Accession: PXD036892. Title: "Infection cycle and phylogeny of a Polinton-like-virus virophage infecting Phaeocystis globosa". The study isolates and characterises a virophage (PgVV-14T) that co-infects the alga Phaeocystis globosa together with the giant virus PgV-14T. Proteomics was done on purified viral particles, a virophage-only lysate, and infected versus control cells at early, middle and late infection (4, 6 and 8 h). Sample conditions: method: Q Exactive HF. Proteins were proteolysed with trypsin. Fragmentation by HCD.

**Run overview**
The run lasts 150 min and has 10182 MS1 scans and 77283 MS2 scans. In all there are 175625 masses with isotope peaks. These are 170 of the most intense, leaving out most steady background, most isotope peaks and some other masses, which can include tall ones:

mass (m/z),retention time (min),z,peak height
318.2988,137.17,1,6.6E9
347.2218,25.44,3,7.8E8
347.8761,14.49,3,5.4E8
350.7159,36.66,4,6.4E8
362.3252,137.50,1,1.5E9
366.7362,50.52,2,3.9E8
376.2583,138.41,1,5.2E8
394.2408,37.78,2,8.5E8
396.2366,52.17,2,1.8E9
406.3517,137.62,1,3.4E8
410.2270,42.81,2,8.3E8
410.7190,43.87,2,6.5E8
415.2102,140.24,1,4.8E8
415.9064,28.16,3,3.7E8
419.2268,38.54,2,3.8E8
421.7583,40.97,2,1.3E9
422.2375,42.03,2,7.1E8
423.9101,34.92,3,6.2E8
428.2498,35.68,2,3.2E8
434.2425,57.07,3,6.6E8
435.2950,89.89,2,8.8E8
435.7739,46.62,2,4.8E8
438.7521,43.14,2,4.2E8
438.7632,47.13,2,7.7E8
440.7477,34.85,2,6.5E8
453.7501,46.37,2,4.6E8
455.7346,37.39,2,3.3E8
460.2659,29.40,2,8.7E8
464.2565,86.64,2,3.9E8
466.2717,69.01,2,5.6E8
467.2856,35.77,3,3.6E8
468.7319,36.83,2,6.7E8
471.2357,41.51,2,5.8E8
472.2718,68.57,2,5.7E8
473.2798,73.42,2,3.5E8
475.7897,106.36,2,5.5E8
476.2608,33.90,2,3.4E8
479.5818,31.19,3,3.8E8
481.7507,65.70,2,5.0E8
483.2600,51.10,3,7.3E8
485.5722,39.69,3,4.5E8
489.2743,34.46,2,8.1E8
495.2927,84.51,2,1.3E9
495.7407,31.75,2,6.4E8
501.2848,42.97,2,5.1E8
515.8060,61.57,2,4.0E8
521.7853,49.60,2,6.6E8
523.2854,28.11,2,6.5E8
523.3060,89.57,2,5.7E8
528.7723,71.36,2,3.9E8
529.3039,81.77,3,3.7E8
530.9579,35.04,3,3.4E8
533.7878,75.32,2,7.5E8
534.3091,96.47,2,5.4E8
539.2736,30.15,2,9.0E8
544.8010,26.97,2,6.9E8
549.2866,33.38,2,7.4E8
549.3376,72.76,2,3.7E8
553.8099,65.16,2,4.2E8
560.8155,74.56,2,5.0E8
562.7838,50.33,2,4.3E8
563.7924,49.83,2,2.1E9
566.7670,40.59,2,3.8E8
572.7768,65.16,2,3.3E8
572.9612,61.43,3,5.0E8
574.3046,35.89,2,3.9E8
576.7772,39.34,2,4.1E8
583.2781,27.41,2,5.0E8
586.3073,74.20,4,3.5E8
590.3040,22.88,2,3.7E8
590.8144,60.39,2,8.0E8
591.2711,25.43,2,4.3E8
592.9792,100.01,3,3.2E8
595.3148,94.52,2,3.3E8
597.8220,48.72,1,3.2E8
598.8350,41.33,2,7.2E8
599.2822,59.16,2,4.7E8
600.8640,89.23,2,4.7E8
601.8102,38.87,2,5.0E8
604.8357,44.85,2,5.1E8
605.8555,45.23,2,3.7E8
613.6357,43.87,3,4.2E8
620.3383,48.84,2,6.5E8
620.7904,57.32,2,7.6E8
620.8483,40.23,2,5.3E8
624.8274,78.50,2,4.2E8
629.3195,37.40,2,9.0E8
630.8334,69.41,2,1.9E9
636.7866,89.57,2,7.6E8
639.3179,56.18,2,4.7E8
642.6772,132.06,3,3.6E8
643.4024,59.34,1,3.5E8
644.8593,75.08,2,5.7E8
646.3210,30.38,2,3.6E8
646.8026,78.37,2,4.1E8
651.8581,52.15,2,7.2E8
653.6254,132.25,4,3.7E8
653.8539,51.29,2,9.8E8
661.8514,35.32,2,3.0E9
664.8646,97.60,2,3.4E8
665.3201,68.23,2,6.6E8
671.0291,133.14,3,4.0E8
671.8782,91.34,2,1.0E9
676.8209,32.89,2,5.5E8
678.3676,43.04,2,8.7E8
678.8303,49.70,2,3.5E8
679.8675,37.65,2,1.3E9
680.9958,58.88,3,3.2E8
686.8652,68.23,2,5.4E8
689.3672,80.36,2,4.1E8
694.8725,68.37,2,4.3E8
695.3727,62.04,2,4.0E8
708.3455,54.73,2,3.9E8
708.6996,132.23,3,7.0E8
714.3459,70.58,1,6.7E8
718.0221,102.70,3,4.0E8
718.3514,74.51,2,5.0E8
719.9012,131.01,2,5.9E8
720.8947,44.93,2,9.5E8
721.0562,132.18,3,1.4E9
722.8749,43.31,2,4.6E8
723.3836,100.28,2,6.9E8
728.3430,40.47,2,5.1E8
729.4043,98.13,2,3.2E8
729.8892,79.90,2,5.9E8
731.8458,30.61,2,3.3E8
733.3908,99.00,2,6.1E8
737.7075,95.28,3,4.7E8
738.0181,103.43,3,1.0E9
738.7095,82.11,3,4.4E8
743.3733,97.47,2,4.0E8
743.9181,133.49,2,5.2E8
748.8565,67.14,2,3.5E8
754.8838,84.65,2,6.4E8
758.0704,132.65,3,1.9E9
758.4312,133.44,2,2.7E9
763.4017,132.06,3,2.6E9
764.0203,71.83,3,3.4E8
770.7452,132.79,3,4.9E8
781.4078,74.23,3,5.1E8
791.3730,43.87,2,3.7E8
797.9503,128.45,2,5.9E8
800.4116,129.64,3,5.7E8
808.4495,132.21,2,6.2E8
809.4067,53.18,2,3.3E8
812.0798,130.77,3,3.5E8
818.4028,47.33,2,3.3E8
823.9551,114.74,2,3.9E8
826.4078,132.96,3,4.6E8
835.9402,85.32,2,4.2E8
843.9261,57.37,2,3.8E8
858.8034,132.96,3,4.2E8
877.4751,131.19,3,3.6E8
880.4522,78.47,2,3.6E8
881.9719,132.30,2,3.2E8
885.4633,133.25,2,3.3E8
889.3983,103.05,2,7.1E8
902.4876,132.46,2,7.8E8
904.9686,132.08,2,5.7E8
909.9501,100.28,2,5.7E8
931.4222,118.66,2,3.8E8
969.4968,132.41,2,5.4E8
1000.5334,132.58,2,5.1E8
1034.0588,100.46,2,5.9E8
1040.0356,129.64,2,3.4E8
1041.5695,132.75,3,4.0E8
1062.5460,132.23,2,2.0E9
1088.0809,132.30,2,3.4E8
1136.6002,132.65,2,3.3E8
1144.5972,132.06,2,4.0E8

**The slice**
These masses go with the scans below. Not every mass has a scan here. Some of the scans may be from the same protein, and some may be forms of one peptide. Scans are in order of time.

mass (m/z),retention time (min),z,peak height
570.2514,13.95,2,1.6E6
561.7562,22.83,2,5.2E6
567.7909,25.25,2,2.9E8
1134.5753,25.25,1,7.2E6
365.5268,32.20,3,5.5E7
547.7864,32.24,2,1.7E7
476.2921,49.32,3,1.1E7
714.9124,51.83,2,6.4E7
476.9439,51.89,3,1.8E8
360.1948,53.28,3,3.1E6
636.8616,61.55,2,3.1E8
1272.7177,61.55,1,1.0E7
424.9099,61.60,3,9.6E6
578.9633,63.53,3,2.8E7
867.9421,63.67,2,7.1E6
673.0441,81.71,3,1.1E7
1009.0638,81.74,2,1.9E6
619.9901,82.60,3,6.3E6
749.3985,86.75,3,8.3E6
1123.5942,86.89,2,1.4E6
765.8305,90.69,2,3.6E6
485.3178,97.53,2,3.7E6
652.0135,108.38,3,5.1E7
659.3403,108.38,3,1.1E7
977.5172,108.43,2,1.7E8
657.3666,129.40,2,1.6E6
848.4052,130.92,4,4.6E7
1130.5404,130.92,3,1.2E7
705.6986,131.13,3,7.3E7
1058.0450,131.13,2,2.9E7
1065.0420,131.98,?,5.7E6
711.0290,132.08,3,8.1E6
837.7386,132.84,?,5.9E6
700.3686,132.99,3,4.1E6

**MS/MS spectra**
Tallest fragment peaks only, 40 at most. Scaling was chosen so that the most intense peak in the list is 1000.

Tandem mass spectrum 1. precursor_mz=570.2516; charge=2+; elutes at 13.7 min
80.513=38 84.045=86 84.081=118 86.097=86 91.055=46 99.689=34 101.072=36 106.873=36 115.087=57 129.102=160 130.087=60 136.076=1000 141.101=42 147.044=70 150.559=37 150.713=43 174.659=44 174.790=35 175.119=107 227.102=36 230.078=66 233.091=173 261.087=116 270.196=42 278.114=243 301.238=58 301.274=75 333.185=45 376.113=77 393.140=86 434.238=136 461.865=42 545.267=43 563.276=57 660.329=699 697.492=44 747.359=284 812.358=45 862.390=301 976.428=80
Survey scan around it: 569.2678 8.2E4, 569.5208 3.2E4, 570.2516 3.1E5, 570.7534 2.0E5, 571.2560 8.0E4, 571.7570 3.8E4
Match: unassigned

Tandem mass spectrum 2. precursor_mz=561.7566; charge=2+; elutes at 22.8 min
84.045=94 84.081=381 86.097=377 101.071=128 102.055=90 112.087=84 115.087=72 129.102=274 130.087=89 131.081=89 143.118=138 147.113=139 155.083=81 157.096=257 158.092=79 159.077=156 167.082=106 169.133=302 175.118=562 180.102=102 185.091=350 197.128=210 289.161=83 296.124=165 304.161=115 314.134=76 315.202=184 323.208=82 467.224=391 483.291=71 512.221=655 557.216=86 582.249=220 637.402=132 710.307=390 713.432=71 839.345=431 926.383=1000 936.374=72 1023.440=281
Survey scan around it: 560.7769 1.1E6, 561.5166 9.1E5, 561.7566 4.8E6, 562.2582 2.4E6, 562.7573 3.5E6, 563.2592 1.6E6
Match: VPSEQDYER [99%]
Marked peaks: 84.045 is imm E-18, 101.071 is imm Q, 102.055 is imm E, 112.087 is imm R-17, 157.096 is PS-28 internal, 158.092 is y1-17, 167.082 is PS-18 internal, 169.133 is a2, 175.118 is y1, 185.091 is PS internal, 197.128 is b2, 296.124 is PSE-18 internal, 304.161 is y2, 314.134 is PSE internal, 467.224 is y3, 512.221 is y8^2+, 557.216 is PSEQD internal, 582.249 is y4, 710.307 is y5, 839.345 is y6, 926.383 is y7, 1023.440 is y8

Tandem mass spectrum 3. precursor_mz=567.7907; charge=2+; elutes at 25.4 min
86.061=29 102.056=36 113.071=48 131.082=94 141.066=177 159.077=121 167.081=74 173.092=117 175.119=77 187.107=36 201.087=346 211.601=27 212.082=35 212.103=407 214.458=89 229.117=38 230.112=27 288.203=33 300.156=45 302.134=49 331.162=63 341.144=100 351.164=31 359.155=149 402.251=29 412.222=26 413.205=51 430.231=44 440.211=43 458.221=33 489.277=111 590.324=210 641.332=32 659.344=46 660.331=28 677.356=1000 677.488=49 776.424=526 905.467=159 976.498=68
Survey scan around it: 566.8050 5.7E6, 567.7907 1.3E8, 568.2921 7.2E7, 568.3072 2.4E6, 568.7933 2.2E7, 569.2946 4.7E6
Match: GTAEVSTSNLR [99%]
Marked peaks: 102.056 is imm E, 131.082 is a2, 141.066 is b2-18, 159.077 is b2, 173.092 is TA internal, 175.119 is y1, 187.107 is VS internal, 201.087 is AE internal, 212.103 is b3-18, 229.117 is EV internal, 230.112 is b3, 288.203 is y2, 300.156 is AEV internal, 302.134 is TAE internal, 331.162 is a4, 341.144 is b4-18, 359.155 is b4, 430.231 is a5, 440.211 is b5-18, 458.221 is b5, 489.277 is y4, 590.324 is y5, 659.344 is y6-18, 660.331 is y6-17, 677.356 is y6, 776.424 is y7, 905.467 is y8, 976.498 is y9

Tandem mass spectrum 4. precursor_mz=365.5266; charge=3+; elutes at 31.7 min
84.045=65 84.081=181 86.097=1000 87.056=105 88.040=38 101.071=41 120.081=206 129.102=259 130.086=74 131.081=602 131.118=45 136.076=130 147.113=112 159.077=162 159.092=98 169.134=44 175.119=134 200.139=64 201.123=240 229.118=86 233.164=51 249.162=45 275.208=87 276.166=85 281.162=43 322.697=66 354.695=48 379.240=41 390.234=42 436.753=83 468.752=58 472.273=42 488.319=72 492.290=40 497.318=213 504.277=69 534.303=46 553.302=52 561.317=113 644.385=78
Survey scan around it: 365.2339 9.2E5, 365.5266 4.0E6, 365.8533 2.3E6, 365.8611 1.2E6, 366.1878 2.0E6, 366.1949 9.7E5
Match: SADIFPK[Methyl]M[Oxidation]R [55%]
Marked peaks: 86.097 is imm L/I, 88.040 is imm D, 120.081 is imm F, 131.081 is a2, 159.077 is b2, 175.119 is y1, 201.123 is DI-28 internal, 229.118 is DI internal, 249.162 is y4-64^2+, 281.162 is y4^2+, 322.697 is y5-64^2+, 354.695 is y5^2+, 436.753 is y7-64^2+, 468.752 is y7^2+, 497.318 is y4-64, 561.317 is y4, 644.385 is y5-64

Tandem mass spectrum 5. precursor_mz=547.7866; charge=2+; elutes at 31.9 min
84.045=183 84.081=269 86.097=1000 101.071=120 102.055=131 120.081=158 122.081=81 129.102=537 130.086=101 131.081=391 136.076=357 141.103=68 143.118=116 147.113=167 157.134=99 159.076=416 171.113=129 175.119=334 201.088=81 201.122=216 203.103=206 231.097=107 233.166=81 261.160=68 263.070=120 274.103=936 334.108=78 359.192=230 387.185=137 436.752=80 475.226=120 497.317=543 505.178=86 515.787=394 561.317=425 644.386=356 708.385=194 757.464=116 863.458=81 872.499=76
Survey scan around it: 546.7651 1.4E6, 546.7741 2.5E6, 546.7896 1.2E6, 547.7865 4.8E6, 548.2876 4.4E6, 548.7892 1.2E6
Match: SADIFPK[Methyl]M[Oxidation]R [85%]; or SADIFP[Oxidation]K[Methyl]MR [5%]
Too few site-determining ions to place the modification firmly.
Marked peaks, taking the likeliest candidate: 86.097 is imm L/I, 120.081 is imm F, 131.081 is a2, 159.076 is b2, 175.119 is y1, 233.166 is IF-28 internal, 261.160 is IF internal, 274.103 is b3, 359.192 is a4, 387.185 is b4, 497.317 is y4-64, 515.787 is prec-64^2+, 561.317 is y4, 644.386 is y5-64, 708.385 is y5, 872.499 is y7-64

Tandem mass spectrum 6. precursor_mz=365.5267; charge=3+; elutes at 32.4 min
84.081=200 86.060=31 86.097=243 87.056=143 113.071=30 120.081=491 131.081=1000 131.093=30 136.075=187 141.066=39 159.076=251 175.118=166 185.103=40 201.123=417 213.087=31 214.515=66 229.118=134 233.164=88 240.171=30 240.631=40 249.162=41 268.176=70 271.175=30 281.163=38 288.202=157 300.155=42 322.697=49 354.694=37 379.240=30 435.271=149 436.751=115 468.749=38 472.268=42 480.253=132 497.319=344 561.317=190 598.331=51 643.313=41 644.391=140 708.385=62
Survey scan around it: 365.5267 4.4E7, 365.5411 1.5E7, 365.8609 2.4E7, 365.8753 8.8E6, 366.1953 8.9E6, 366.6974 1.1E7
The same neutral mass as scan 5, at another charge and at about the same time. Shared peaks include scan 5's b2, y1, y4 and y5.
Match: SADIFPK[Methyl]M[Oxidation]R [85%]
Marked peaks: 86.097 is imm L/I, 120.081 is imm F, 131.081 is a2, 141.066 is b2-18, 159.076 is b2, 175.118 is y1, 201.123 is DI-28 internal, 229.118 is DI internal, 240.171 is PK[Methyl] internal, 249.162 is y4-64^2+, 281.163 is y4^2+, 300.155 is ADI internal, 322.697 is y5-64^2+, 354.694 is y5^2+, 436.751 is y7-64^2+, 468.749 is y7^2+, 497.319 is y4-64, 561.317 is y4, 644.391 is y5-64, 708.385 is y5

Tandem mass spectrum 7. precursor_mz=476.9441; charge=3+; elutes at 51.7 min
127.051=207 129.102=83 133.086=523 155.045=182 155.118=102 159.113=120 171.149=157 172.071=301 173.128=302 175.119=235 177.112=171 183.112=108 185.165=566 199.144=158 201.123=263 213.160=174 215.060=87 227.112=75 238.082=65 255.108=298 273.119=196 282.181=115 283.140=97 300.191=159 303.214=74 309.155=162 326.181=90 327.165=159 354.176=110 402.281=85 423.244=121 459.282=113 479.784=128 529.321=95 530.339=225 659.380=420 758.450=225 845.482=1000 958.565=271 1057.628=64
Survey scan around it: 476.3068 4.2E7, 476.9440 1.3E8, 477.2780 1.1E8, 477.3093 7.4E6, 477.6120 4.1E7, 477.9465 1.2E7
Match: GNTVVISVEQVKR [99%]
Marked peaks: 155.045 is b2-17, 171.149 is VV-28 internal, 172.071 is b2, 173.128 is TV-28 internal, 175.119 is y1, 183.112 is TV-18 internal, 185.165 is VI-28 internal, 199.144 is VV internal, 201.123 is TV internal, 213.160 is VI internal, 255.108 is b3-18, 273.119 is b3, 282.181 is TVV-18 internal, 300.191 is TVV internal, 303.214 is y2, 354.176 is b4-18, 402.281 is y3, 423.244 is y7^2+, 479.784 is y8^2+, 529.321 is y9^2+, 530.339 is y4, 659.380 is y5, 758.450 is y6, 845.482 is y7, 958.565 is y8, 1057.628 is y9

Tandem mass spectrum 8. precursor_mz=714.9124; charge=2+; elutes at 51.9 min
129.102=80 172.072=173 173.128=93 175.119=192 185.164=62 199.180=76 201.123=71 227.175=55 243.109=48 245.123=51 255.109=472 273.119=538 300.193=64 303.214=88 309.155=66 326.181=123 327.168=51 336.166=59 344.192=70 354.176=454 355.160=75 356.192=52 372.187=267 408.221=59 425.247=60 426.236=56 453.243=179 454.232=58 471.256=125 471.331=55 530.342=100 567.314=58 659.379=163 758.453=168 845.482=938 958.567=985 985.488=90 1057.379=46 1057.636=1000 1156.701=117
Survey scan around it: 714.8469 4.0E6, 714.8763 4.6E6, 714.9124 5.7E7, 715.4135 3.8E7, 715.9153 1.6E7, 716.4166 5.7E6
Same neutral mass as scan 7, in a different charge state and at about the same time. Shared peaks include scan 7's y1, y2, y4, y5, y6, y7, y8 and y9.
Match: GNTVVISVEQVKR [99%]
Marked peaks: 172.072 is b2, 173.128 is TV-28 internal, 175.119 is y1, 201.123 is TV internal, 245.123 is a3, 255.109 is b3-18, 273.119 is b3, 300.193 is TVV internal, 303.214 is y2, 344.192 is a4, 354.176 is b4-18, 355.160 is b4-17, 372.187 is b4, 453.243 is b5-18, 454.232 is b5-17, 471.256 is b5, 530.342 is y4, 567.314 is b6-17, 659.379 is y5, 758.453 is y6, 845.482 is y7, 958.567 is y8, 1057.636 is y9, 1156.701 is y10

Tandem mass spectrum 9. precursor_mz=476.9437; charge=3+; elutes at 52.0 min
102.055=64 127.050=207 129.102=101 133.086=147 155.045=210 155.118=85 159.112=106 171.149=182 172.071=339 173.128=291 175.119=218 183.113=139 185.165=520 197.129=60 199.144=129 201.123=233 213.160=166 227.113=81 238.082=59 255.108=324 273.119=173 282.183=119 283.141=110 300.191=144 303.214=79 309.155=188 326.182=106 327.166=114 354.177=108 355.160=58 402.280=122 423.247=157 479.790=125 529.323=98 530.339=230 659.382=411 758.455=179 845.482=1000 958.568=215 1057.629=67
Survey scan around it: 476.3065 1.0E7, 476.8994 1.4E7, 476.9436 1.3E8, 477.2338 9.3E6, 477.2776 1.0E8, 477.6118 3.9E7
Same neutral mass as scan 8, in a different charge state and at about the same time. Shared peaks include that scan's y1, y2, y4, y5, y6, y7, y8 and y9.
Match: GNTVVISVEQVKR [99%]
Marked peaks: 102.055 is imm E, 155.045 is b2-17, 171.149 is VV-28 internal, 172.071 is b2, 173.128 is TV-28 internal, 175.119 is y1, 183.113 is TV-18 internal, 185.165 is VI-28 internal, 199.144 is VV internal, 201.123 is TV internal, 213.160 is VI internal, 255.108 is b3-18, 273.119 is b3, 282.183 is TVV-18 internal, 300.191 is TVV internal, 303.214 is y2, 354.177 is b4-18, 355.160 is b4-17, 402.280 is y3, 423.247 is y7^2+, 479.790 is y8^2+, 529.323 is y9^2+, 530.339 is y4, 659.382 is y5, 758.455 is y6, 845.482 is y7, 958.568 is y8, 1057.629 is y9

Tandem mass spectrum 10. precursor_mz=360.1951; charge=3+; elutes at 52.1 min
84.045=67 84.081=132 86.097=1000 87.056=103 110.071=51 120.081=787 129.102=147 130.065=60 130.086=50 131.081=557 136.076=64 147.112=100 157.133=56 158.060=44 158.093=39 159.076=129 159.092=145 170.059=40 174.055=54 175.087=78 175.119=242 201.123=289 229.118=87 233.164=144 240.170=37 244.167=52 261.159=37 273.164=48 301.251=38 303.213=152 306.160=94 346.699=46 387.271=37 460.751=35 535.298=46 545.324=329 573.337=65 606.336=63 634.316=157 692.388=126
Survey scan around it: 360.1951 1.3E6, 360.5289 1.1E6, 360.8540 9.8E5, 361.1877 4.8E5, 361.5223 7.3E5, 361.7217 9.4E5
Relative to scan 6, the neutral mass is about 15.99 Da lighter. The peaks in common include that scan's b2 and y1. Moved by the same mass, divided by the ion's charge: scan 6's y4 to 545.324, y4^2+ to 273.164, y5 to 692.388, y5^2+ to 346.699, y7^2+ to 460.751.
Match: SADIFPK[Methyl]MR [90%]
Marked peaks: 86.097 is imm L/I, 120.081 is imm F, 131.081 is a2, 158.093 is y1-17, 159.076 is b2, 175.119 is y1, 201.123 is DI-28 internal, 229.118 is DI internal, 233.164 is IF-28 internal, 240.170 is PK[Methyl] internal, 261.159 is IF internal, 273.164 is y4^2+, 306.160 is y2, 346.699 is y5^2+, 460.751 is y7^2+, 545.324 is y4, 692.388 is y5

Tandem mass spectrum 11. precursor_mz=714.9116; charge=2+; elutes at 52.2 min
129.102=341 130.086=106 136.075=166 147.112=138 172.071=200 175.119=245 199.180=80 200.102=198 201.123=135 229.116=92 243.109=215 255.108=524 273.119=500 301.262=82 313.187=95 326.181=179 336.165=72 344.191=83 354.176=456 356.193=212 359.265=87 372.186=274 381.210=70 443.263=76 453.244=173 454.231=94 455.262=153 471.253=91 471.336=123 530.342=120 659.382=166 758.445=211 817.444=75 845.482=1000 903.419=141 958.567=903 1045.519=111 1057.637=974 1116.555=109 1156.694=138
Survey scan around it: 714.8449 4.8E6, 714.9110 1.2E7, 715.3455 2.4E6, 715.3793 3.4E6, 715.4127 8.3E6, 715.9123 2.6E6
Same neutral mass as scan 9, at another charge and at about the same time. Shared peaks include that scan's b3, y1, y4, y5, y6, y7, y8 and y9.
Match: GNTVVISVEQVKR [99%]
Marked peaks: 172.071 is b2, 175.119 is y1, 201.123 is TV internal, 229.116 is VE internal, 255.108 is b3-18, 273.119 is b3, 344.191 is a4, 354.176 is b4-18, 372.186 is b4, 443.263 is a5, 453.244 is b5-18, 454.231 is b5-17, 471.253 is b5, 530.342 is y4, 659.382 is y5, 758.445 is y6, 845.482 is y7, 958.567 is y8, 1057.637 is y9, 1156.694 is y10

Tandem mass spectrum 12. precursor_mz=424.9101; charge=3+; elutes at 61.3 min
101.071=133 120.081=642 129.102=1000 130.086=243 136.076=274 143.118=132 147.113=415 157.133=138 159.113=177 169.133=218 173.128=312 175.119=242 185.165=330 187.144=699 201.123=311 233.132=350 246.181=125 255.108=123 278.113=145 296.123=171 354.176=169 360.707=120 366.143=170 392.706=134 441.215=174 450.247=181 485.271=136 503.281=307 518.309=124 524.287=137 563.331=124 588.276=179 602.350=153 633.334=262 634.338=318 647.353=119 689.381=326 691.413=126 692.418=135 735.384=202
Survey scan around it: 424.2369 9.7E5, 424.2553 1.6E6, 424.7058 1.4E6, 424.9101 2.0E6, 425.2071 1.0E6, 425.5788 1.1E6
Relative to scan 11, this peptide measures about 156.10 Da lighter. Moved by the same mass: scan 11's y5 to 503.281 (y4 here), y6 to 602.350 (y5 here), y7 to 689.381 (y6 here).
Match: GNTVVISVEQVK [90%]
Marked peaks: 101.071 is imm Q, 129.102 is y1-18, 130.086 is y1-17, 147.113 is y1, 246.181 is y2, 255.108 is b3-18, 354.176 is b4-18, 485.271 is y4-18, 503.281 is y4, 602.350 is y5, 689.381 is y6

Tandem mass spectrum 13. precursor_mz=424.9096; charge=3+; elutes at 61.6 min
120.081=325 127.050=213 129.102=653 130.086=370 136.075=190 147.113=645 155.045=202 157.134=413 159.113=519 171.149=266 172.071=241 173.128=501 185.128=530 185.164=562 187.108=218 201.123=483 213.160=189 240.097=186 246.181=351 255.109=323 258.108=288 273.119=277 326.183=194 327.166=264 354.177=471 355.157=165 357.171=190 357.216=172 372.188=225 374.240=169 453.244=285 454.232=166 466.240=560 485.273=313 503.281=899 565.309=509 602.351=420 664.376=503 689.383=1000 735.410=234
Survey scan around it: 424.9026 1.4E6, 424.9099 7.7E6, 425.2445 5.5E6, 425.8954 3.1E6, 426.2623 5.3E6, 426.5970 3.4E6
The same precursor as scan 12 and at about the same time. The peaks in common include that scan's y1, y2, y4, y5 and y6.
Match: GNTVVISVEQVK [99%]
Marked peaks: 129.102 is y1-18, 130.086 is y1-17, 147.113 is y1, 155.045 is b2-17, 159.113 is SV-28 internal, 172.071 is b2, 173.128 is TV-28 internal, 185.164 is VI-28 internal, 187.108 is SV internal, 201.123 is TV internal, 213.160 is VI internal, 240.097 is EQ-18 internal, 246.181 is y2, 255.109 is b3-18, 258.108 is EQ internal, 273.119 is b3, 354.177 is b4-18, 355.157 is b4-17, 357.216 is y3-17, 372.188 is b4, 374.240 is y3, 453.244 is b5-18, 454.232 is b5-17, 485.273 is y4-18, 503.281 is y4, 602.351 is y5, 689.383 is y6

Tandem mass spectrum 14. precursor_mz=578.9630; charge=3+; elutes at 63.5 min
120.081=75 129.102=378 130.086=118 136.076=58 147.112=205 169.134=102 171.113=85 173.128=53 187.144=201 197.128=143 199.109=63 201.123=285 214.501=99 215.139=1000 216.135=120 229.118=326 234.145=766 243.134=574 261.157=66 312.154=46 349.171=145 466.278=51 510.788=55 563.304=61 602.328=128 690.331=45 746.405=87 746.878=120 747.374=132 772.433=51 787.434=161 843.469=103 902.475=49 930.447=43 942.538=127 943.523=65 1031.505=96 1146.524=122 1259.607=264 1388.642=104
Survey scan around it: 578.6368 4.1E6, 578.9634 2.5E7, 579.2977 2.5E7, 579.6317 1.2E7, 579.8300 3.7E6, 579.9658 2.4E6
Match: LELDEDTRTVTLDSK [99%]
Marked peaks: 129.102 is y1-18, 130.086 is y1-17, 147.112 is y1, 173.128 is TV-28 internal, 201.123 is TV internal, 215.139 is a2, 216.135 is y2-18, 229.118 is LD internal, 234.145 is y2, 243.134 is b2, 349.171 is y3, 510.788 is y9^2+, 563.304 is y5, 690.331 is y12^2+, 746.878 is y13^2+, 747.374 is y13^2+ isotope

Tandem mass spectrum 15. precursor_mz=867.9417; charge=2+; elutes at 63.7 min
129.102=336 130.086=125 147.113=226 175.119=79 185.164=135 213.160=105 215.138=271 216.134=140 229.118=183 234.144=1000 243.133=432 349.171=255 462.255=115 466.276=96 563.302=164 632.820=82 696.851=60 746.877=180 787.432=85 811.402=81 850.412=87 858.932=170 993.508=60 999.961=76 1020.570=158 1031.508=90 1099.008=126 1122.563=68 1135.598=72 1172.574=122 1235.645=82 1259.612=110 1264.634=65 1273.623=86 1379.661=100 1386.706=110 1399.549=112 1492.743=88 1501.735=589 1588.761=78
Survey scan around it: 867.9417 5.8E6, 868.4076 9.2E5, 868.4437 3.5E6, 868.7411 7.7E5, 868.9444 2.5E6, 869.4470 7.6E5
The same neutral mass as scan 14, at another charge and at about the same time. The peaks in common include scan 14's b2, y1, y2, y3, y5 and y13^2+.
Match: LELDEDTRTVTLDSK [99%]
Marked peaks: 129.102 is y1-18, 130.086 is y1-17, 147.113 is y1, 215.138 is a2, 216.134 is y2-18, 229.118 is LD internal, 234.144 is y2, 243.133 is b2, 349.171 is y3, 462.255 is y4, 563.302 is y5, 632.820 is y11^2+, 746.877 is y13^2+, 811.402 is y14^2+, 858.932 is prec-18^2+, 1020.570 is y9, 1135.598 is y10, 1172.574 is b10, 1264.634 is y11, 1273.623 is b11, 1379.661 is y12, 1386.706 is b12, 1492.743 is y13, 1501.735 is b13, 1588.761 is b14

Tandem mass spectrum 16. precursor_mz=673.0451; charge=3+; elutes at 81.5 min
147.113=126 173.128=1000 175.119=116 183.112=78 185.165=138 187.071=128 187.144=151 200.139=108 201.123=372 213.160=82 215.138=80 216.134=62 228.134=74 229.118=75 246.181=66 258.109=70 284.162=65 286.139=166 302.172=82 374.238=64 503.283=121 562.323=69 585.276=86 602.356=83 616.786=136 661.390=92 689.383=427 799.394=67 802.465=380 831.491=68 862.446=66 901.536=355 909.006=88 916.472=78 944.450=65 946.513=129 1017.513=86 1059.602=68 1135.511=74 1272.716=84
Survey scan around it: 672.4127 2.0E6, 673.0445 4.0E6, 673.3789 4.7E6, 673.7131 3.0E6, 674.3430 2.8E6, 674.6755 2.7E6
Compared with scan 12, the neutral mass is about 744.41 Da heavier. The peaks in common include that scan's y1, y2, y4, y5 and y6.
Match: TVTLDSKGNTVVISVEQVK [99%]
Marked peaks: 147.113 is y1, 173.128 is a2, 183.112 is b2-18, 185.165 is VI-28 internal, 187.144 is TL-28 internal, 200.139 is QV-28 internal, 201.123 is b2, 213.160 is VI internal, 215.138 is TL internal, 216.134 is SK internal, 228.134 is QV internal, 229.118 is LD internal, 246.181 is y2, 258.109 is EQ internal, 284.162 is b3-18, 302.172 is b3, 374.238 is y3, 503.283 is y4, 602.356 is y5, 689.383 is y6, 802.465 is y7, 901.536 is y8, 909.006 is y17^2+, 916.472 is b9, 1017.513 is b10, 1272.716 is y12

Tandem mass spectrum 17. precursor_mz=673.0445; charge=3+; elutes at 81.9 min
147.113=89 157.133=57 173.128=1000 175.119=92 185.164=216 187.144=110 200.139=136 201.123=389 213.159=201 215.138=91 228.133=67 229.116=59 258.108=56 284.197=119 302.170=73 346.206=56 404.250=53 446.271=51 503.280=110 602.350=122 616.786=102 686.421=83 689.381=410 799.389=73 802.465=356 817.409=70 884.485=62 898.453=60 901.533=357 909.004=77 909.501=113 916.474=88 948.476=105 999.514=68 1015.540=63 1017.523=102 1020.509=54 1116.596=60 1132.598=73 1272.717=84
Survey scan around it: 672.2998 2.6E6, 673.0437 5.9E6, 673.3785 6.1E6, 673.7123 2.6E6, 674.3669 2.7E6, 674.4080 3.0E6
The same precursor as scan 16 and at about the same time. Recurring here: scan 16's y1, y4, y5, y6, y7, y8, y12 and y17^2+.
Match: TVTLDSKGNTVVISVEQVK [99%]
Marked peaks: 147.113 is y1, 173.128 is a2, 185.164 is VI-28 internal, 187.144 is TL-28 internal, 200.139 is QV-28 internal, 201.123 is b2, 213.159 is VI internal, 215.138 is TL internal, 228.133 is QV internal, 229.116 is LD internal, 258.108 is EQ internal, 302.170 is b3, 503.280 is y4, 602.350 is y5, 689.381 is y6, 802.465 is y7, 898.453 is b9-18, 901.533 is y8, 909.004 is y17^2+, 909.501 is y17^2+ isotope, 916.474 is b9, 999.514 is b10-18, 1017.523 is b10, 1116.596 is b11, 1272.717 is y12

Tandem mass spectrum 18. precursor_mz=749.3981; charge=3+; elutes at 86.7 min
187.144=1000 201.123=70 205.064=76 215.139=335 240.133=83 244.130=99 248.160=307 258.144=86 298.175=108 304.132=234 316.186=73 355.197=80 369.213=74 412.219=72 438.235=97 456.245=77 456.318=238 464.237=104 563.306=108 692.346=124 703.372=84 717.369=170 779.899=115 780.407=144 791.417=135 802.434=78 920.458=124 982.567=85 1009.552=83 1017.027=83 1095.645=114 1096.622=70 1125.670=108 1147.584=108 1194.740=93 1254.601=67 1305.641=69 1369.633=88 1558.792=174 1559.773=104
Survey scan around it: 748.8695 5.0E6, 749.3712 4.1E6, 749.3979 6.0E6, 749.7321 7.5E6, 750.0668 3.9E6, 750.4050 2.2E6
Match: TLSATLTPADKNLEVEVTDTK [90%]
Marked peaks: 187.144 is a2, 201.123 is LS internal, 215.139 is b2, 244.130 is DK internal, 248.160 is y2, 298.175 is TLT-18 internal, 316.186 is TLT internal, 355.197 is b4-18, 412.219 is PADK internal, 456.245 is b5-18, 464.237 is y4, 563.306 is y5, 692.346 is y6, 779.899 is y14^2+, 780.407 is y14^2+ isotope, 791.417 is y7, 920.458 is y8, 1147.584 is y10, 1558.792 is y14

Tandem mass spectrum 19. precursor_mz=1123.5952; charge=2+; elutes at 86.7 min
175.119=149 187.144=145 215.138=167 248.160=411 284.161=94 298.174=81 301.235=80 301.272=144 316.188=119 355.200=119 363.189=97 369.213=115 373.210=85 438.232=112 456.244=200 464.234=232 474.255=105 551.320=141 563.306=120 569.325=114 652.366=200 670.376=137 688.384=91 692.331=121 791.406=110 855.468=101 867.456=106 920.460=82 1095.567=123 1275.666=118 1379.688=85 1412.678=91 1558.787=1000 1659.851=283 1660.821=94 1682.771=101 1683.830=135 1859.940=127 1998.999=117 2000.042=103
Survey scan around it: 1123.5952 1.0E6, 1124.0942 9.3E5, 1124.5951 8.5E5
Same neutral mass as scan 18, in a different charge state and at about the same time. The peaks in common include scan 18's b2, y2, y4, y5, y7, y8 and y14.
Match: TLSATLTPADKNLEVEVTDTK [99%]
Marked peaks: 187.144 is a2, 215.138 is b2, 248.160 is y2, 284.161 is b3-18, 298.174 is TLT-18 internal, 316.188 is TLT internal, 355.200 is b4-18, 363.189 is y3, 373.210 is b4, 456.244 is b5-18, 464.234 is y4, 474.255 is b5, 563.306 is y5, 569.325 is b6-18, 670.376 is b7-18, 688.384 is b7, 791.406 is y7, 920.460 is y8, 1275.666 is y11, 1558.787 is y14, 1659.851 is y15, 1998.999 is b19

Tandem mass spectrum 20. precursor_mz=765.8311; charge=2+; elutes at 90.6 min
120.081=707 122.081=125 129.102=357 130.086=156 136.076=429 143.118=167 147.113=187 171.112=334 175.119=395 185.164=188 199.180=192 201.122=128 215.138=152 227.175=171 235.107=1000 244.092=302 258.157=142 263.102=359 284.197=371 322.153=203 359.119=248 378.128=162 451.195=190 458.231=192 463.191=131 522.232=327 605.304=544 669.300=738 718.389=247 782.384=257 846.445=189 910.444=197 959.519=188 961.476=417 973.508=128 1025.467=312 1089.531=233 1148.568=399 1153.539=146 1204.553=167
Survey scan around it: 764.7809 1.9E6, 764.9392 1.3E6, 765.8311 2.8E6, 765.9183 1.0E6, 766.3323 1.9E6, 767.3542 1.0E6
Match: DFDGADQIFAEM[Oxidation]R [99%]
Marked peaks: 120.081 is imm F, 175.119 is y1, 235.107 is a2, 244.092 is DQ internal, 258.157 is y2-64, 263.102 is b2, 322.153 is y2, 359.119 is DGAD internal, 378.128 is b3, 451.195 is y3, 458.231 is y4-64, 522.232 is y4, 605.304 is y5-64, 669.300 is y5, 718.389 is y6-64, 782.384 is y6, 846.445 is y7-64, 910.444 is y7, 961.476 is y8-64, 1025.467 is y8, 1089.531 is y10-64, 1204.553 is y11-64

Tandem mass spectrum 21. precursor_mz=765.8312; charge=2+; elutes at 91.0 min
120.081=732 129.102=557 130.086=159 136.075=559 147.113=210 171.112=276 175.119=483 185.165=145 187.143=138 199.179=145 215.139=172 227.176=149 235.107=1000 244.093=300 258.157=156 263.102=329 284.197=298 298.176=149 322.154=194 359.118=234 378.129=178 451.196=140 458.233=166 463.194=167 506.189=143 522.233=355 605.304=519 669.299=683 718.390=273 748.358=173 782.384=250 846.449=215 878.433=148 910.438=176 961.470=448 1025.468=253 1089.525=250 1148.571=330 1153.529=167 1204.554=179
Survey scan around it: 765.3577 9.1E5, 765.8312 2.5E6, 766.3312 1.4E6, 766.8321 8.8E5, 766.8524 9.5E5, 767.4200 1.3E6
The same precursor as scan 20 and at about the same time. Shared peaks include that scan's y1, y2, y3, y4, y5, y6, y7 and y8.
Match: DFDGADQIFAEM[Oxidation]R [99%]
Marked peaks: 120.081 is imm F, 175.119 is y1, 235.107 is a2, 244.093 is DQ internal, 258.157 is y2-64, 263.102 is b2, 322.154 is y2, 359.118 is DGAD internal, 378.129 is b3, 451.196 is y3, 458.233 is y4-64, 506.189 is b5, 522.233 is y4, 605.304 is y5-64, 669.299 is y5, 718.390 is y6-64, 782.384 is y6, 846.449 is y7-64, 910.438 is y7, 961.470 is y8-64, 1025.468 is y8, 1089.525 is y10-64, 1153.529 is y10, 1204.554 is y11-64

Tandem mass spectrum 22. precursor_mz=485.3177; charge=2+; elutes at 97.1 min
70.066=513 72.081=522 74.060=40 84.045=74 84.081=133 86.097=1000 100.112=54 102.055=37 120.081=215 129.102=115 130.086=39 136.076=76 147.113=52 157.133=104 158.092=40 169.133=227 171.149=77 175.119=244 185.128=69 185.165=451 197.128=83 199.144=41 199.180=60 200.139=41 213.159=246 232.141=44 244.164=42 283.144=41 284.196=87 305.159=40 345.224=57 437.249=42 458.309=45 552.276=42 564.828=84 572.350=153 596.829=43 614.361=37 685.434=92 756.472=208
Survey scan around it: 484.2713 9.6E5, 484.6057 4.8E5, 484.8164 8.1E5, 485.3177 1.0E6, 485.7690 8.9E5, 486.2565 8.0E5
Match: IGLGLGLGLR selected as M+1 [60%]
Marked peaks: 86.097 is imm L/I, 158.092 is y1-17, 175.119 is y1, 284.196 is b3, 345.224 is y3, 458.309 is y4, 685.434 is y7

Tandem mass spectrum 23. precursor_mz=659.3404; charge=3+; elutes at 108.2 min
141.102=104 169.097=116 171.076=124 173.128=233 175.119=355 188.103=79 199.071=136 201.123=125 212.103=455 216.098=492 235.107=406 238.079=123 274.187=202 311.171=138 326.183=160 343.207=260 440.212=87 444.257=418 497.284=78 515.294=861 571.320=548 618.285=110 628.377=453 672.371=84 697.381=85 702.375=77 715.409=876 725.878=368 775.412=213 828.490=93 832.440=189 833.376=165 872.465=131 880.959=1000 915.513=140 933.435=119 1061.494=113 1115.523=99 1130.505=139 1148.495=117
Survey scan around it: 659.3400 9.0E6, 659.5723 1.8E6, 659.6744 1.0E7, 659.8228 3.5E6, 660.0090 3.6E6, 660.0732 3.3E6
Match: TNPNVGLDVESLSLATPAR, carrying a sodium ion in place of a proton (+21.982 Da) at an undetermined site [90%]
Marked peaks: 141.102 is PA-28 internal, 169.097 is PA internal, 173.128 is SL-28 internal, 175.119 is y1, 188.103 is a2, 199.071 is b2-17, 201.123 is SL internal, 212.103 is NP internal, 216.098 is b2, 311.171 is PNV internal, 326.183 is y3-17, 343.207 is y3, 444.257 is y4, 497.284 is y5-18, 515.294 is y5, 618.285 is PNVGLD[Cation:Na] internal, 628.377 is y6, 715.409 is y7, 725.878 is y14^2+, 775.412 is y15^2+, 828.490 is y8, 832.440 is y16^2+, 833.376 is b8, 880.959 is y17^2+, 1061.494 is b10, 1130.505 is b11-18

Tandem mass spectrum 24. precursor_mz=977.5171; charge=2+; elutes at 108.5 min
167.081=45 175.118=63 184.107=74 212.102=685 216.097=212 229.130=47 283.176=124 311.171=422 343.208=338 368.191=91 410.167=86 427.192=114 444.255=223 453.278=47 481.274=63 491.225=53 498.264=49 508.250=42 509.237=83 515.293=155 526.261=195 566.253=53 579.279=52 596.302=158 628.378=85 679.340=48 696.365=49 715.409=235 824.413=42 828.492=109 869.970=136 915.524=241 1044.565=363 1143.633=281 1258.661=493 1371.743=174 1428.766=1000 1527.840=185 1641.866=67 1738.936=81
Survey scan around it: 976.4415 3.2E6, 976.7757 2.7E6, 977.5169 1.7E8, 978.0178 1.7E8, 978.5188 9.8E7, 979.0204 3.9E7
Compared with scan 23, this peptide measures about 21.98 Da lighter. Shared peaks include scan 23's b2, y1, y3, y4, y5, y6, y7 and y8. Moved by the same mass, divided by the ion's charge: scan 23's y17^2+ to 869.970.
Match: TNPNVGLDVESLSLATPAR [99%]
Marked peaks: 175.118 is y1, 184.107 is NP-28 internal, 212.102 is NP internal, 216.097 is b2, 229.130 is y2-17, 311.171 is PNV internal, 343.208 is y3, 368.191 is PNVG internal, 410.167 is b4-17, 427.192 is b4, 444.255 is y4, 481.274 is PNVGL internal, 498.264 is y5-17, 508.250 is b5-18, 509.237 is b5-17, 515.293 is y5, 526.261 is b5, 566.253 is b6-17, 596.302 is PNVGLD internal, 628.378 is y6, 679.340 is b7-17, 696.365 is b7, 715.409 is y7, 828.492 is y8, 869.970 is y17^2+, 915.524 is y9, 1044.565 is y10, 1143.633 is y11, 1258.661 is y12, 1371.743 is y13, 1428.766 is y14, 1527.840 is y15, 1641.866 is y16, 1738.936 is y17

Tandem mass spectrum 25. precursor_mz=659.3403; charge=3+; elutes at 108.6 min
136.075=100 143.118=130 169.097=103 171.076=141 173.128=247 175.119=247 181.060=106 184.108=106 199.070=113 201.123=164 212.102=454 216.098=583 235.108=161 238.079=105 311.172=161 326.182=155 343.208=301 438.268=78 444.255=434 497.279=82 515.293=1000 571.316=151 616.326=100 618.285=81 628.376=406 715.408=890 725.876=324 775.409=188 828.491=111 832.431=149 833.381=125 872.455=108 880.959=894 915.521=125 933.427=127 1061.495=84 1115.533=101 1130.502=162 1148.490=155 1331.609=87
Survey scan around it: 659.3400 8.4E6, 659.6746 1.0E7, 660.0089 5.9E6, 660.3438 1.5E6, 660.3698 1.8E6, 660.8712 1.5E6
Same precursor as scan 23 and at about the same time. Shared peaks include that scan's y5, y6, y7, y8, y14^2+, y15^2+, y16^2+ and y17^2+.
Match: TNPNVGLDVESLSLATPAR, carrying a sodium ion in place of a proton (+21.982 Da) at an undetermined site [90%]
Marked peaks: 169.097 is PA internal, 173.128 is SL-28 internal, 175.119 is y1, 184.108 is NP-28 internal, 199.070 is b2-17, 201.123 is SL internal, 212.102 is NP internal, 216.098 is b2, 311.172 is PNV internal, 326.182 is y3-17, 343.208 is y3, 444.255 is y4, 497.279 is y5-18, 515.293 is y5, 618.285 is PNVGLD[Cation:Na] internal, 628.376 is y6, 715.408 is y7, 725.876 is y14^2+, 775.409 is y15^2+, 828.491 is y8, 832.431 is y16^2+, 833.381 is b8, 872.455 is y17-17^2+, 880.959 is y17^2+, 915.521 is y9, 1061.495 is b10, 1130.502 is b11-18, 1331.609 is b13-17

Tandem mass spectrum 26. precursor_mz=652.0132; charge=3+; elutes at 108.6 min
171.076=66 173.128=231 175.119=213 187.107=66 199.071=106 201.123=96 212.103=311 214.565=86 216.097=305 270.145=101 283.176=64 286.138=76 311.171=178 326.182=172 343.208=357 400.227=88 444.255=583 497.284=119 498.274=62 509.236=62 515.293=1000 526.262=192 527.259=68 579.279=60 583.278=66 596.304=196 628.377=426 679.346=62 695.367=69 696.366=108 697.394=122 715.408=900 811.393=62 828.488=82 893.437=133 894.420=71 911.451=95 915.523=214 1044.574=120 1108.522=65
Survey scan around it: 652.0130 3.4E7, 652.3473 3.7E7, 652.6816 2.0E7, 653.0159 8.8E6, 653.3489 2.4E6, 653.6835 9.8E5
The same neutral mass as scan 24, at another charge and at about the same time. Recurring here: scan 24's y3, y4, y5, y6, y7, y8, y9 and y10.
Match: TNPNVGLDVESLSLATPAR [99%]
Marked peaks: 173.128 is SL-28 internal, 175.119 is y1, 199.071 is b2-17, 201.123 is SL internal, 212.103 is NP internal, 216.097 is b2, 270.145 is ATP internal, 286.138 is GLD internal, 311.171 is PNV internal, 326.182 is y3-17, 343.208 is y3, 444.255 is y4, 497.284 is y5-18, 509.236 is b5-17, 515.293 is y5, 526.262 is b5, 583.278 is b6, 596.304 is PNVGLD internal, 628.377 is y6, 679.346 is b7-17, 696.366 is b7, 697.394 is y7-18, 715.408 is y7, 811.393 is b8, 828.488 is y8, 893.437 is b9-17, 915.523 is y9, 1044.574 is y10, 1108.522 is b11-18

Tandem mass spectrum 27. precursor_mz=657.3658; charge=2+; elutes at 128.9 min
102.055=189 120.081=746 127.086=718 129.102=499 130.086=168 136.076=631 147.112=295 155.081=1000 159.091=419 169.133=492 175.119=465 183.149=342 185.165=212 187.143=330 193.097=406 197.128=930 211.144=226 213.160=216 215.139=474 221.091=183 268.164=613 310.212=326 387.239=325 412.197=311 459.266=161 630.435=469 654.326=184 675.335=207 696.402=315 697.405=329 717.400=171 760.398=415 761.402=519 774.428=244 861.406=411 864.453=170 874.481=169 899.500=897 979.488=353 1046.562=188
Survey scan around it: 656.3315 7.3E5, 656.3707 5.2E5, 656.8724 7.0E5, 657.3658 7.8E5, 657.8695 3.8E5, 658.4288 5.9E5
Match: GPLFPWQIEVK [90%]
Marked peaks: 102.055 is imm E, 120.081 is imm F, 127.086 is a2, 129.102 is y1-18, 130.086 is y1-17, 147.112 is y1, 155.081 is b2, 159.091 is imm W, 268.164 is b3, 412.197 is PWQ internal, 654.326 is PWQIE internal, 899.500 is y7, 1046.562 is y8

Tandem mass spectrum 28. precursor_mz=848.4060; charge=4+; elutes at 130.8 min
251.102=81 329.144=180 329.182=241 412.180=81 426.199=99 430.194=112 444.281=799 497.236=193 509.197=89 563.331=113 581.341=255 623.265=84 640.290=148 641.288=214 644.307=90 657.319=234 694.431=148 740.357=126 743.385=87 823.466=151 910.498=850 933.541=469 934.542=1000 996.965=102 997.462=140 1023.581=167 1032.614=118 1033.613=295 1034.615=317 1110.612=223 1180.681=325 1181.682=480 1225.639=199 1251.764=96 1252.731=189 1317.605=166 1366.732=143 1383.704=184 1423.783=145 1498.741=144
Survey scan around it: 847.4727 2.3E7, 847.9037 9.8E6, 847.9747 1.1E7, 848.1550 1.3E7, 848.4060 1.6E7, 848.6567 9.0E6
Match: DNVTNLVSYFKDPM[Oxidation]SYDGTDSISEIHPSIK selected as M+2 [80%]; or DNVTNLVSYFKDP[Oxidation]MSYDGTDSISEIHPSIK selected as M+2 [10%]
Too few site-determining ions to place the modification firmly.
Marked peaks, taking the likeliest candidate: 251.102 is SY internal, 329.144 is b3, 329.182 is TNL internal, 412.180 is b4-18, 430.194 is b4, 444.281 is y4, 497.236 is VSYF internal, 563.331 is y5-18, 581.341 is y5, 640.290 is b6-17, 641.288 is b6-17 isotope, 657.319 is b6, 823.466 is y7, 910.498 is y8, 996.965 is y18^2+, 997.462 is y18^2+ isotope, 1023.581 is y9, 1110.612 is y10, 1225.639 is y11, 1383.704 is y13, 1498.741 is y14

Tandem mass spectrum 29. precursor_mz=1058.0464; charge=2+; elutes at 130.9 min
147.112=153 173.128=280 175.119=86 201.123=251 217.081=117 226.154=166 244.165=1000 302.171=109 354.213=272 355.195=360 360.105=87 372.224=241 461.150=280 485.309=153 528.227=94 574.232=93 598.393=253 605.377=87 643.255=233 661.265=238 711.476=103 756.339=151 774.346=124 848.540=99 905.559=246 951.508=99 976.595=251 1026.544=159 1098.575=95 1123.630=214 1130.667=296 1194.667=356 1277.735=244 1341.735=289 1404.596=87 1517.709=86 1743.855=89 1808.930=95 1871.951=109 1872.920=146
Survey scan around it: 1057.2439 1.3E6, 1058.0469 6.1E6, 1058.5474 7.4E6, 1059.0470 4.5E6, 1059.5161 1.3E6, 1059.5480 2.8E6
Match: SLTDEDLFAM[Oxidation]AGHILIQPK [99%]
Marked peaks: 147.112 is y1, 173.128 is a2, 201.123 is b2, 217.081 is TD internal, 226.154 is y2-18, 244.165 is y2, 302.171 is b3, 354.213 is y3-18, 355.195 is y3-17, 360.105 is DED internal, 372.224 is y3, 461.150 is TDED internal, 485.309 is y4, 528.227 is b5-18, 598.393 is y5, 643.255 is b6-18, 661.265 is b6, 711.476 is y6, 756.339 is b7-18, 774.346 is b7, 848.540 is y7, 905.559 is y8, 976.595 is y9, 1123.630 is y10, 1130.667 is y11-64, 1194.667 is y11, 1277.735 is y12-64, 1341.735 is y12, 1404.596 is b13, 1517.709 is b14, 1743.855 is b16

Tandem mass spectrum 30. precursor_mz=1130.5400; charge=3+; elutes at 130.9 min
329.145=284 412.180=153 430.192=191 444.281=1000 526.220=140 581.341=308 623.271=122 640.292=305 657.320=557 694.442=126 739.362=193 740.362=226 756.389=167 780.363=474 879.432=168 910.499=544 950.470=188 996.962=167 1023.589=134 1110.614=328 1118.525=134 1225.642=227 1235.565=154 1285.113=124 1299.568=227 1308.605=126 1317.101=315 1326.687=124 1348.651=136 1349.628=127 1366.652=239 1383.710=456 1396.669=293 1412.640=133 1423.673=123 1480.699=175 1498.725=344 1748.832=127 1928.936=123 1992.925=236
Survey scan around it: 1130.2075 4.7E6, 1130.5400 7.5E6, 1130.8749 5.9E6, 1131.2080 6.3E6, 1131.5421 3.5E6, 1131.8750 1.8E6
Match: DNVTNLVSYFKDPM[Oxidation]SYDGTDSISEIHPSIK selected as M+1 [80%]; or DNVTNLVSYFKDP[Oxidation]MSYDGTDSISEIHPSIK selected as M+1 [15%]
Too few site-determining ions to place the modification firmly.
Marked peaks, taking the likeliest candidate: 329.145 is b3, 412.180 is b4-18, 430.192 is b4, 444.281 is y4, 526.220 is b5-18, 581.341 is y5, 640.292 is b6-17, 657.320 is b6, 739.362 is b7-17, 740.362 is b7-17 isotope, 756.389 is b7, 910.499 is y8, 996.962 is y18^2+, 1023.589 is y9, 1110.614 is y10, 1118.525 is y20^2+, 1225.642 is y11, 1285.113 is y23-64^2+, 1308.605 is y23-17^2+, 1317.101 is y23^2+, 1326.687 is y12, 1366.652 is y24^2+, 1383.710 is y13, 1396.669 is b12, 1498.725 is y14, 1748.832 is y16, 1992.925 is y18

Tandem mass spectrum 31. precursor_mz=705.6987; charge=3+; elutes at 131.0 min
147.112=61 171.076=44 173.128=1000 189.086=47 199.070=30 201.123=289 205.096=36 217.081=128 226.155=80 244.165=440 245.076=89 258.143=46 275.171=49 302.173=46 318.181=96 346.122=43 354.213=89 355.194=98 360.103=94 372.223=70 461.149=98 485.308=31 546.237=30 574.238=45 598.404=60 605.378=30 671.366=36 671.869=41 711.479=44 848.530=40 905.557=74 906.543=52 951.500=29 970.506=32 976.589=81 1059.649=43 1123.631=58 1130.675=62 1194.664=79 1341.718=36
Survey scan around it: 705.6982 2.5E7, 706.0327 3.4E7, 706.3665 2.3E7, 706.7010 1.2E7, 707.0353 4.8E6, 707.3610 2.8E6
Same neutral mass as scan 29, at another charge and at about the same time. Shared peaks include scan 29's y5, y6, y7, y8, y9, y10, y11 and y12.
Match: SLTDEDLFAM[Oxidation]AGHILIQPK [99%]
Marked peaks: 147.112 is y1, 173.128 is a2, 189.086 is TD-28 internal, 199.070 is TD-18 internal, 201.123 is b2, 217.081 is TD internal, 226.155 is y2-18, 244.165 is y2, 245.076 is DE internal, 302.173 is b3, 346.122 is TDE internal, 354.213 is y3-18, 355.194 is y3-17, 360.103 is DED internal, 372.223 is y3, 461.149 is TDED internal, 485.308 is y4, 546.237 is b5, 598.404 is y5, 671.366 is y12^2+, 671.869 is y12^2+ isotope, 711.479 is y6, 848.530 is y7, 905.557 is y8, 976.589 is y9, 1123.631 is y10, 1194.664 is y11, 1341.718 is y12

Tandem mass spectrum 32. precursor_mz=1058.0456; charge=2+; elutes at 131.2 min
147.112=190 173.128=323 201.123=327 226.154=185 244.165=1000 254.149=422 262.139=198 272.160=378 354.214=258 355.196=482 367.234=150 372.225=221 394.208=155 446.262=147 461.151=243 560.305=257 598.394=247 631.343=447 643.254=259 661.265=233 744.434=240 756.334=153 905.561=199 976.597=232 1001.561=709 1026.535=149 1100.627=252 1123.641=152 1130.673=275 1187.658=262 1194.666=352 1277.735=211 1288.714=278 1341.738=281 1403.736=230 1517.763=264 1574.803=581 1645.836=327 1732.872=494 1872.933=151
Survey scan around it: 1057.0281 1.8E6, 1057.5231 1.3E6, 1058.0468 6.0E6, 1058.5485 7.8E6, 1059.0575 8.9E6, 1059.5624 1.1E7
Same precursor as scan 29 and at about the same time. The peaks in common include scan 29's y2, y3, y5, y8, y9, y10, y11 and y12.
Match: SLTDEDLFAM[Oxidation]AGHILIQPK [99%]
Marked peaks: 147.112 is y1, 173.128 is a2, 201.123 is b2, 226.154 is y2-18, 244.165 is y2, 354.214 is y3-18, 355.196 is y3-17, 372.225 is y3, 461.151 is TDED internal, 598.394 is y5, 643.254 is b6-18, 661.265 is b6, 756.334 is b7-18, 905.561 is y8, 976.597 is y9, 1123.641 is y10, 1130.673 is y11-64, 1194.666 is y11, 1277.735 is y12-64, 1341.738 is y12

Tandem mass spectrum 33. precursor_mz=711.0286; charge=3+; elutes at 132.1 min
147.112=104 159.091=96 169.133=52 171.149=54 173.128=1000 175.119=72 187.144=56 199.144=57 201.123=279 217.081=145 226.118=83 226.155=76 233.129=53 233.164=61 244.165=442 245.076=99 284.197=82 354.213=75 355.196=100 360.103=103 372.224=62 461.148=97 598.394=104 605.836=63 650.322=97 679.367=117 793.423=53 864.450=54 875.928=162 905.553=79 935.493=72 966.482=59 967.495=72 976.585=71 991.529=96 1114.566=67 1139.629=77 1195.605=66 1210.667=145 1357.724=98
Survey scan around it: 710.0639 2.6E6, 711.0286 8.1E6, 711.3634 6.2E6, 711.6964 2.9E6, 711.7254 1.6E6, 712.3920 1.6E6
Against scan 29, the neutral mass is about 15.99 Da heavier. Shared peaks include scan 29's b2, y1, y2, y3, y5, y8 and y9. Moved by the same mass: scan 29's y10 to 1139.629, y11 to 1210.667, y12 to 1357.724.
Match: SLTDEDLFAM[Dioxidation]AGHILIQPK [90%]
Marked peaks: 147.112 is y1, 173.128 is a2, 201.123 is b2, 217.081 is TD internal, 226.118 is QP internal, 226.155 is y2-18, 244.165 is y2, 245.076 is DE internal, 354.213 is y3-18, 355.196 is y3-17, 360.103 is DED internal, 372.224 is y3, 461.148 is TDED internal, 598.394 is y5, 605.836 is y11^2+, 679.367 is y12^2+, 793.423 is y14^2+, 905.553 is y8, 976.585 is y9, 1139.629 is y10, 1210.667 is y11, 1357.724 is y12

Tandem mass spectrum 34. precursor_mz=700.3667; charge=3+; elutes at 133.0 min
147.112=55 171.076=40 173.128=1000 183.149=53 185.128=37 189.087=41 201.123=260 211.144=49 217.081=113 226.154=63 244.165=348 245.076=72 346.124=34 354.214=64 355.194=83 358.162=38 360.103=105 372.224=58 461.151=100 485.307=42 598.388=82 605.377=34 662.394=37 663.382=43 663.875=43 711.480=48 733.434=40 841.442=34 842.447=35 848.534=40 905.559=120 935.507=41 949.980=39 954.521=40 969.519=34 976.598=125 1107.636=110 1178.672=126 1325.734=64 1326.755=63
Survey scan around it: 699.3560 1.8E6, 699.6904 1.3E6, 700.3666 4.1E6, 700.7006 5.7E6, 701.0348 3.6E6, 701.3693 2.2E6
Compared with scan 31, the neutral mass is about 16.00 Da lighter. Shared peaks include scan 31's y1, y2, y3, y4, y6, y7, y8 and y9. Moved by the same mass, divided by the ion's charge: that scan's y10 to 1107.636, y11 to 1178.672, y12 to 1325.734, y12^2+ to 663.382.
Match: SLTDEDLFAMAGHILIQPK [99%]
Marked peaks: 147.112 is y1, 173.128 is a2, 189.087 is TD-28 internal, 201.123 is b2, 217.081 is TD internal, 226.154 is y2-18, 244.165 is y2, 245.076 is DE internal, 346.124 is TDE internal, 354.214 is y3-18, 355.194 is y3-17, 358.162 is EDL internal, 360.103 is DED internal, 372.224 is y3, 461.151 is TDED internal, 485.307 is y4, 598.388 is y5, 663.382 is y12^2+, 711.480 is y6, 848.534 is y7, 905.559 is y8, 949.980 is y17^2+, 976.598 is y9, 1107.636 is y10, 1178.672 is y11, 1325.734 is y12

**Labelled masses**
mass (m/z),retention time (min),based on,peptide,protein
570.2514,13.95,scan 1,unknown,-
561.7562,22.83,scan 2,VPSEQDYER,Pentatricopeptide repeat-containing protein-mitochondrial domain-containing protein (A0A7S0I5D6)
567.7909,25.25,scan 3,GTAEVSTSNLR,Uncharacterized protein (A0A7S0EX36)
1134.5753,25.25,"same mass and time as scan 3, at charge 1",GTAEVSTSNLR,Uncharacterized protein (A0A7S0EX36)
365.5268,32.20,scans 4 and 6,SADIFPK[Methyl]M[Oxidation]R,psbV
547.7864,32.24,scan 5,SADIFPK[Methyl]M[Oxidation]R (site uncertain),psbV
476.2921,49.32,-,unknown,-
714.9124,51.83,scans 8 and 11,GNTVVISVEQVKR,psbV
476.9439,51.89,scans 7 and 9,GNTVVISVEQVKR,psbV
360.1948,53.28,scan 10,SADIFPK[Methyl]MR,psbV
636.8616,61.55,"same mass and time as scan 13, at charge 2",GNTVVISVEQVK,psbV
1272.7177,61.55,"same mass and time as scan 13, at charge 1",GNTVVISVEQVK,psbV
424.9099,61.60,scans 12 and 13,GNTVVISVEQVK,psbV
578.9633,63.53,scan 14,LELDEDTRTVTLDSK,psbV
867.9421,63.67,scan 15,LELDEDTRTVTLDSK,psbV
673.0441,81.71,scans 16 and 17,TVTLDSKGNTVVISVEQVK,psbV
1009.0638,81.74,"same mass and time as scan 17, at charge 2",TVTLDSKGNTVVISVEQVK,psbV
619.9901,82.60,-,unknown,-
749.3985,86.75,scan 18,TLSATLTPADKNLEVEVTDTK,Uncharacterized protein (A0A7S0EX36)
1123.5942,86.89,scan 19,TLSATLTPADKNLEVEVTDTK,Uncharacterized protein (A0A7S0EX36)
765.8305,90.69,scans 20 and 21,DFDGADQIFAEM[Oxidation]R,Pentatricopeptide repeat-containing protein-mitochondrial domain-containing protein (A0A7S0I5D6)
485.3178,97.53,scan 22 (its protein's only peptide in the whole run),IGLGLGLGLR selected as M+1 (uncertain),"Uncharacterized protein (A0A7S1N0B8), if the peptide is right (rests on one peptide)"
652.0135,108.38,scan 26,TNPNVGLDVESLSLATPAR,psbV
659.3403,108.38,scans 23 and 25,TNPNVGLDVESLSLATPAR + a sodium ion in place of a proton (+21.982 Da) (site open),psbV
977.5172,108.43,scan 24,TNPNVGLDVESLSLATPAR,psbV
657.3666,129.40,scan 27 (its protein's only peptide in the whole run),GPLFPWQIEVK,Methionine aminopeptidase (A0A7S0EDD9) (rests on one peptide)
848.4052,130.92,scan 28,DNVTNLVSYFKDPM[Oxidation]SYDGTDSISEIHPSIK selected as M+2 (site uncertain),psbV
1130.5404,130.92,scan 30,DNVTNLVSYFKDPM[Oxidation]SYDGTDSISEIHPSIK selected as M+1 (site uncertain),psbV
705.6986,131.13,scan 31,SLTDEDLFAM[Oxidation]AGHILIQPK,psbV
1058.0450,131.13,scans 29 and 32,SLTDEDLFAM[Oxidation]AGHILIQPK,psbV
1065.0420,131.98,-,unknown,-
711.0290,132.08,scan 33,SLTDEDLFAM[Dioxidation]AGHILIQPK,psbV
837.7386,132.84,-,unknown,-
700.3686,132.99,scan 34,SLTDEDLFAMAGHILIQPK,psbV

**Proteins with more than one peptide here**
- Scans 2, 20 and 21: 2 peptides of Pentatricopeptide repeat-containing protein-mitochondrial domain-containing protein (PANT1444_LOCUS21113, A0A7S0I5D6, Phaeocystis antarctica). These scans cover residues 177-189 and 229-237 of its 468 residues.
- Scans 3, 18 and 19: 2 peptides of Uncharacterized protein (PANT1444_LOCUS14350, A0A7S0EX36, Phaeocystis antarctica). These scans cover residues 33-43 and 206-226 of its 260 residues.
- Scans 5, 6, 7, 8, 9, 10, 11, 12, 13, 14, 15, 16, 17, 23, 24, 25, 26, 28, 29, 30, 31, 32, 33 and 34: 8 peptides of Photosystem II extrinsic protein V (psbV, R9ZTQ5, Phaeocystis globosa). These scans cover residues 27-54 and 74-150 of its 163 residues. Scan 4 may belong here too.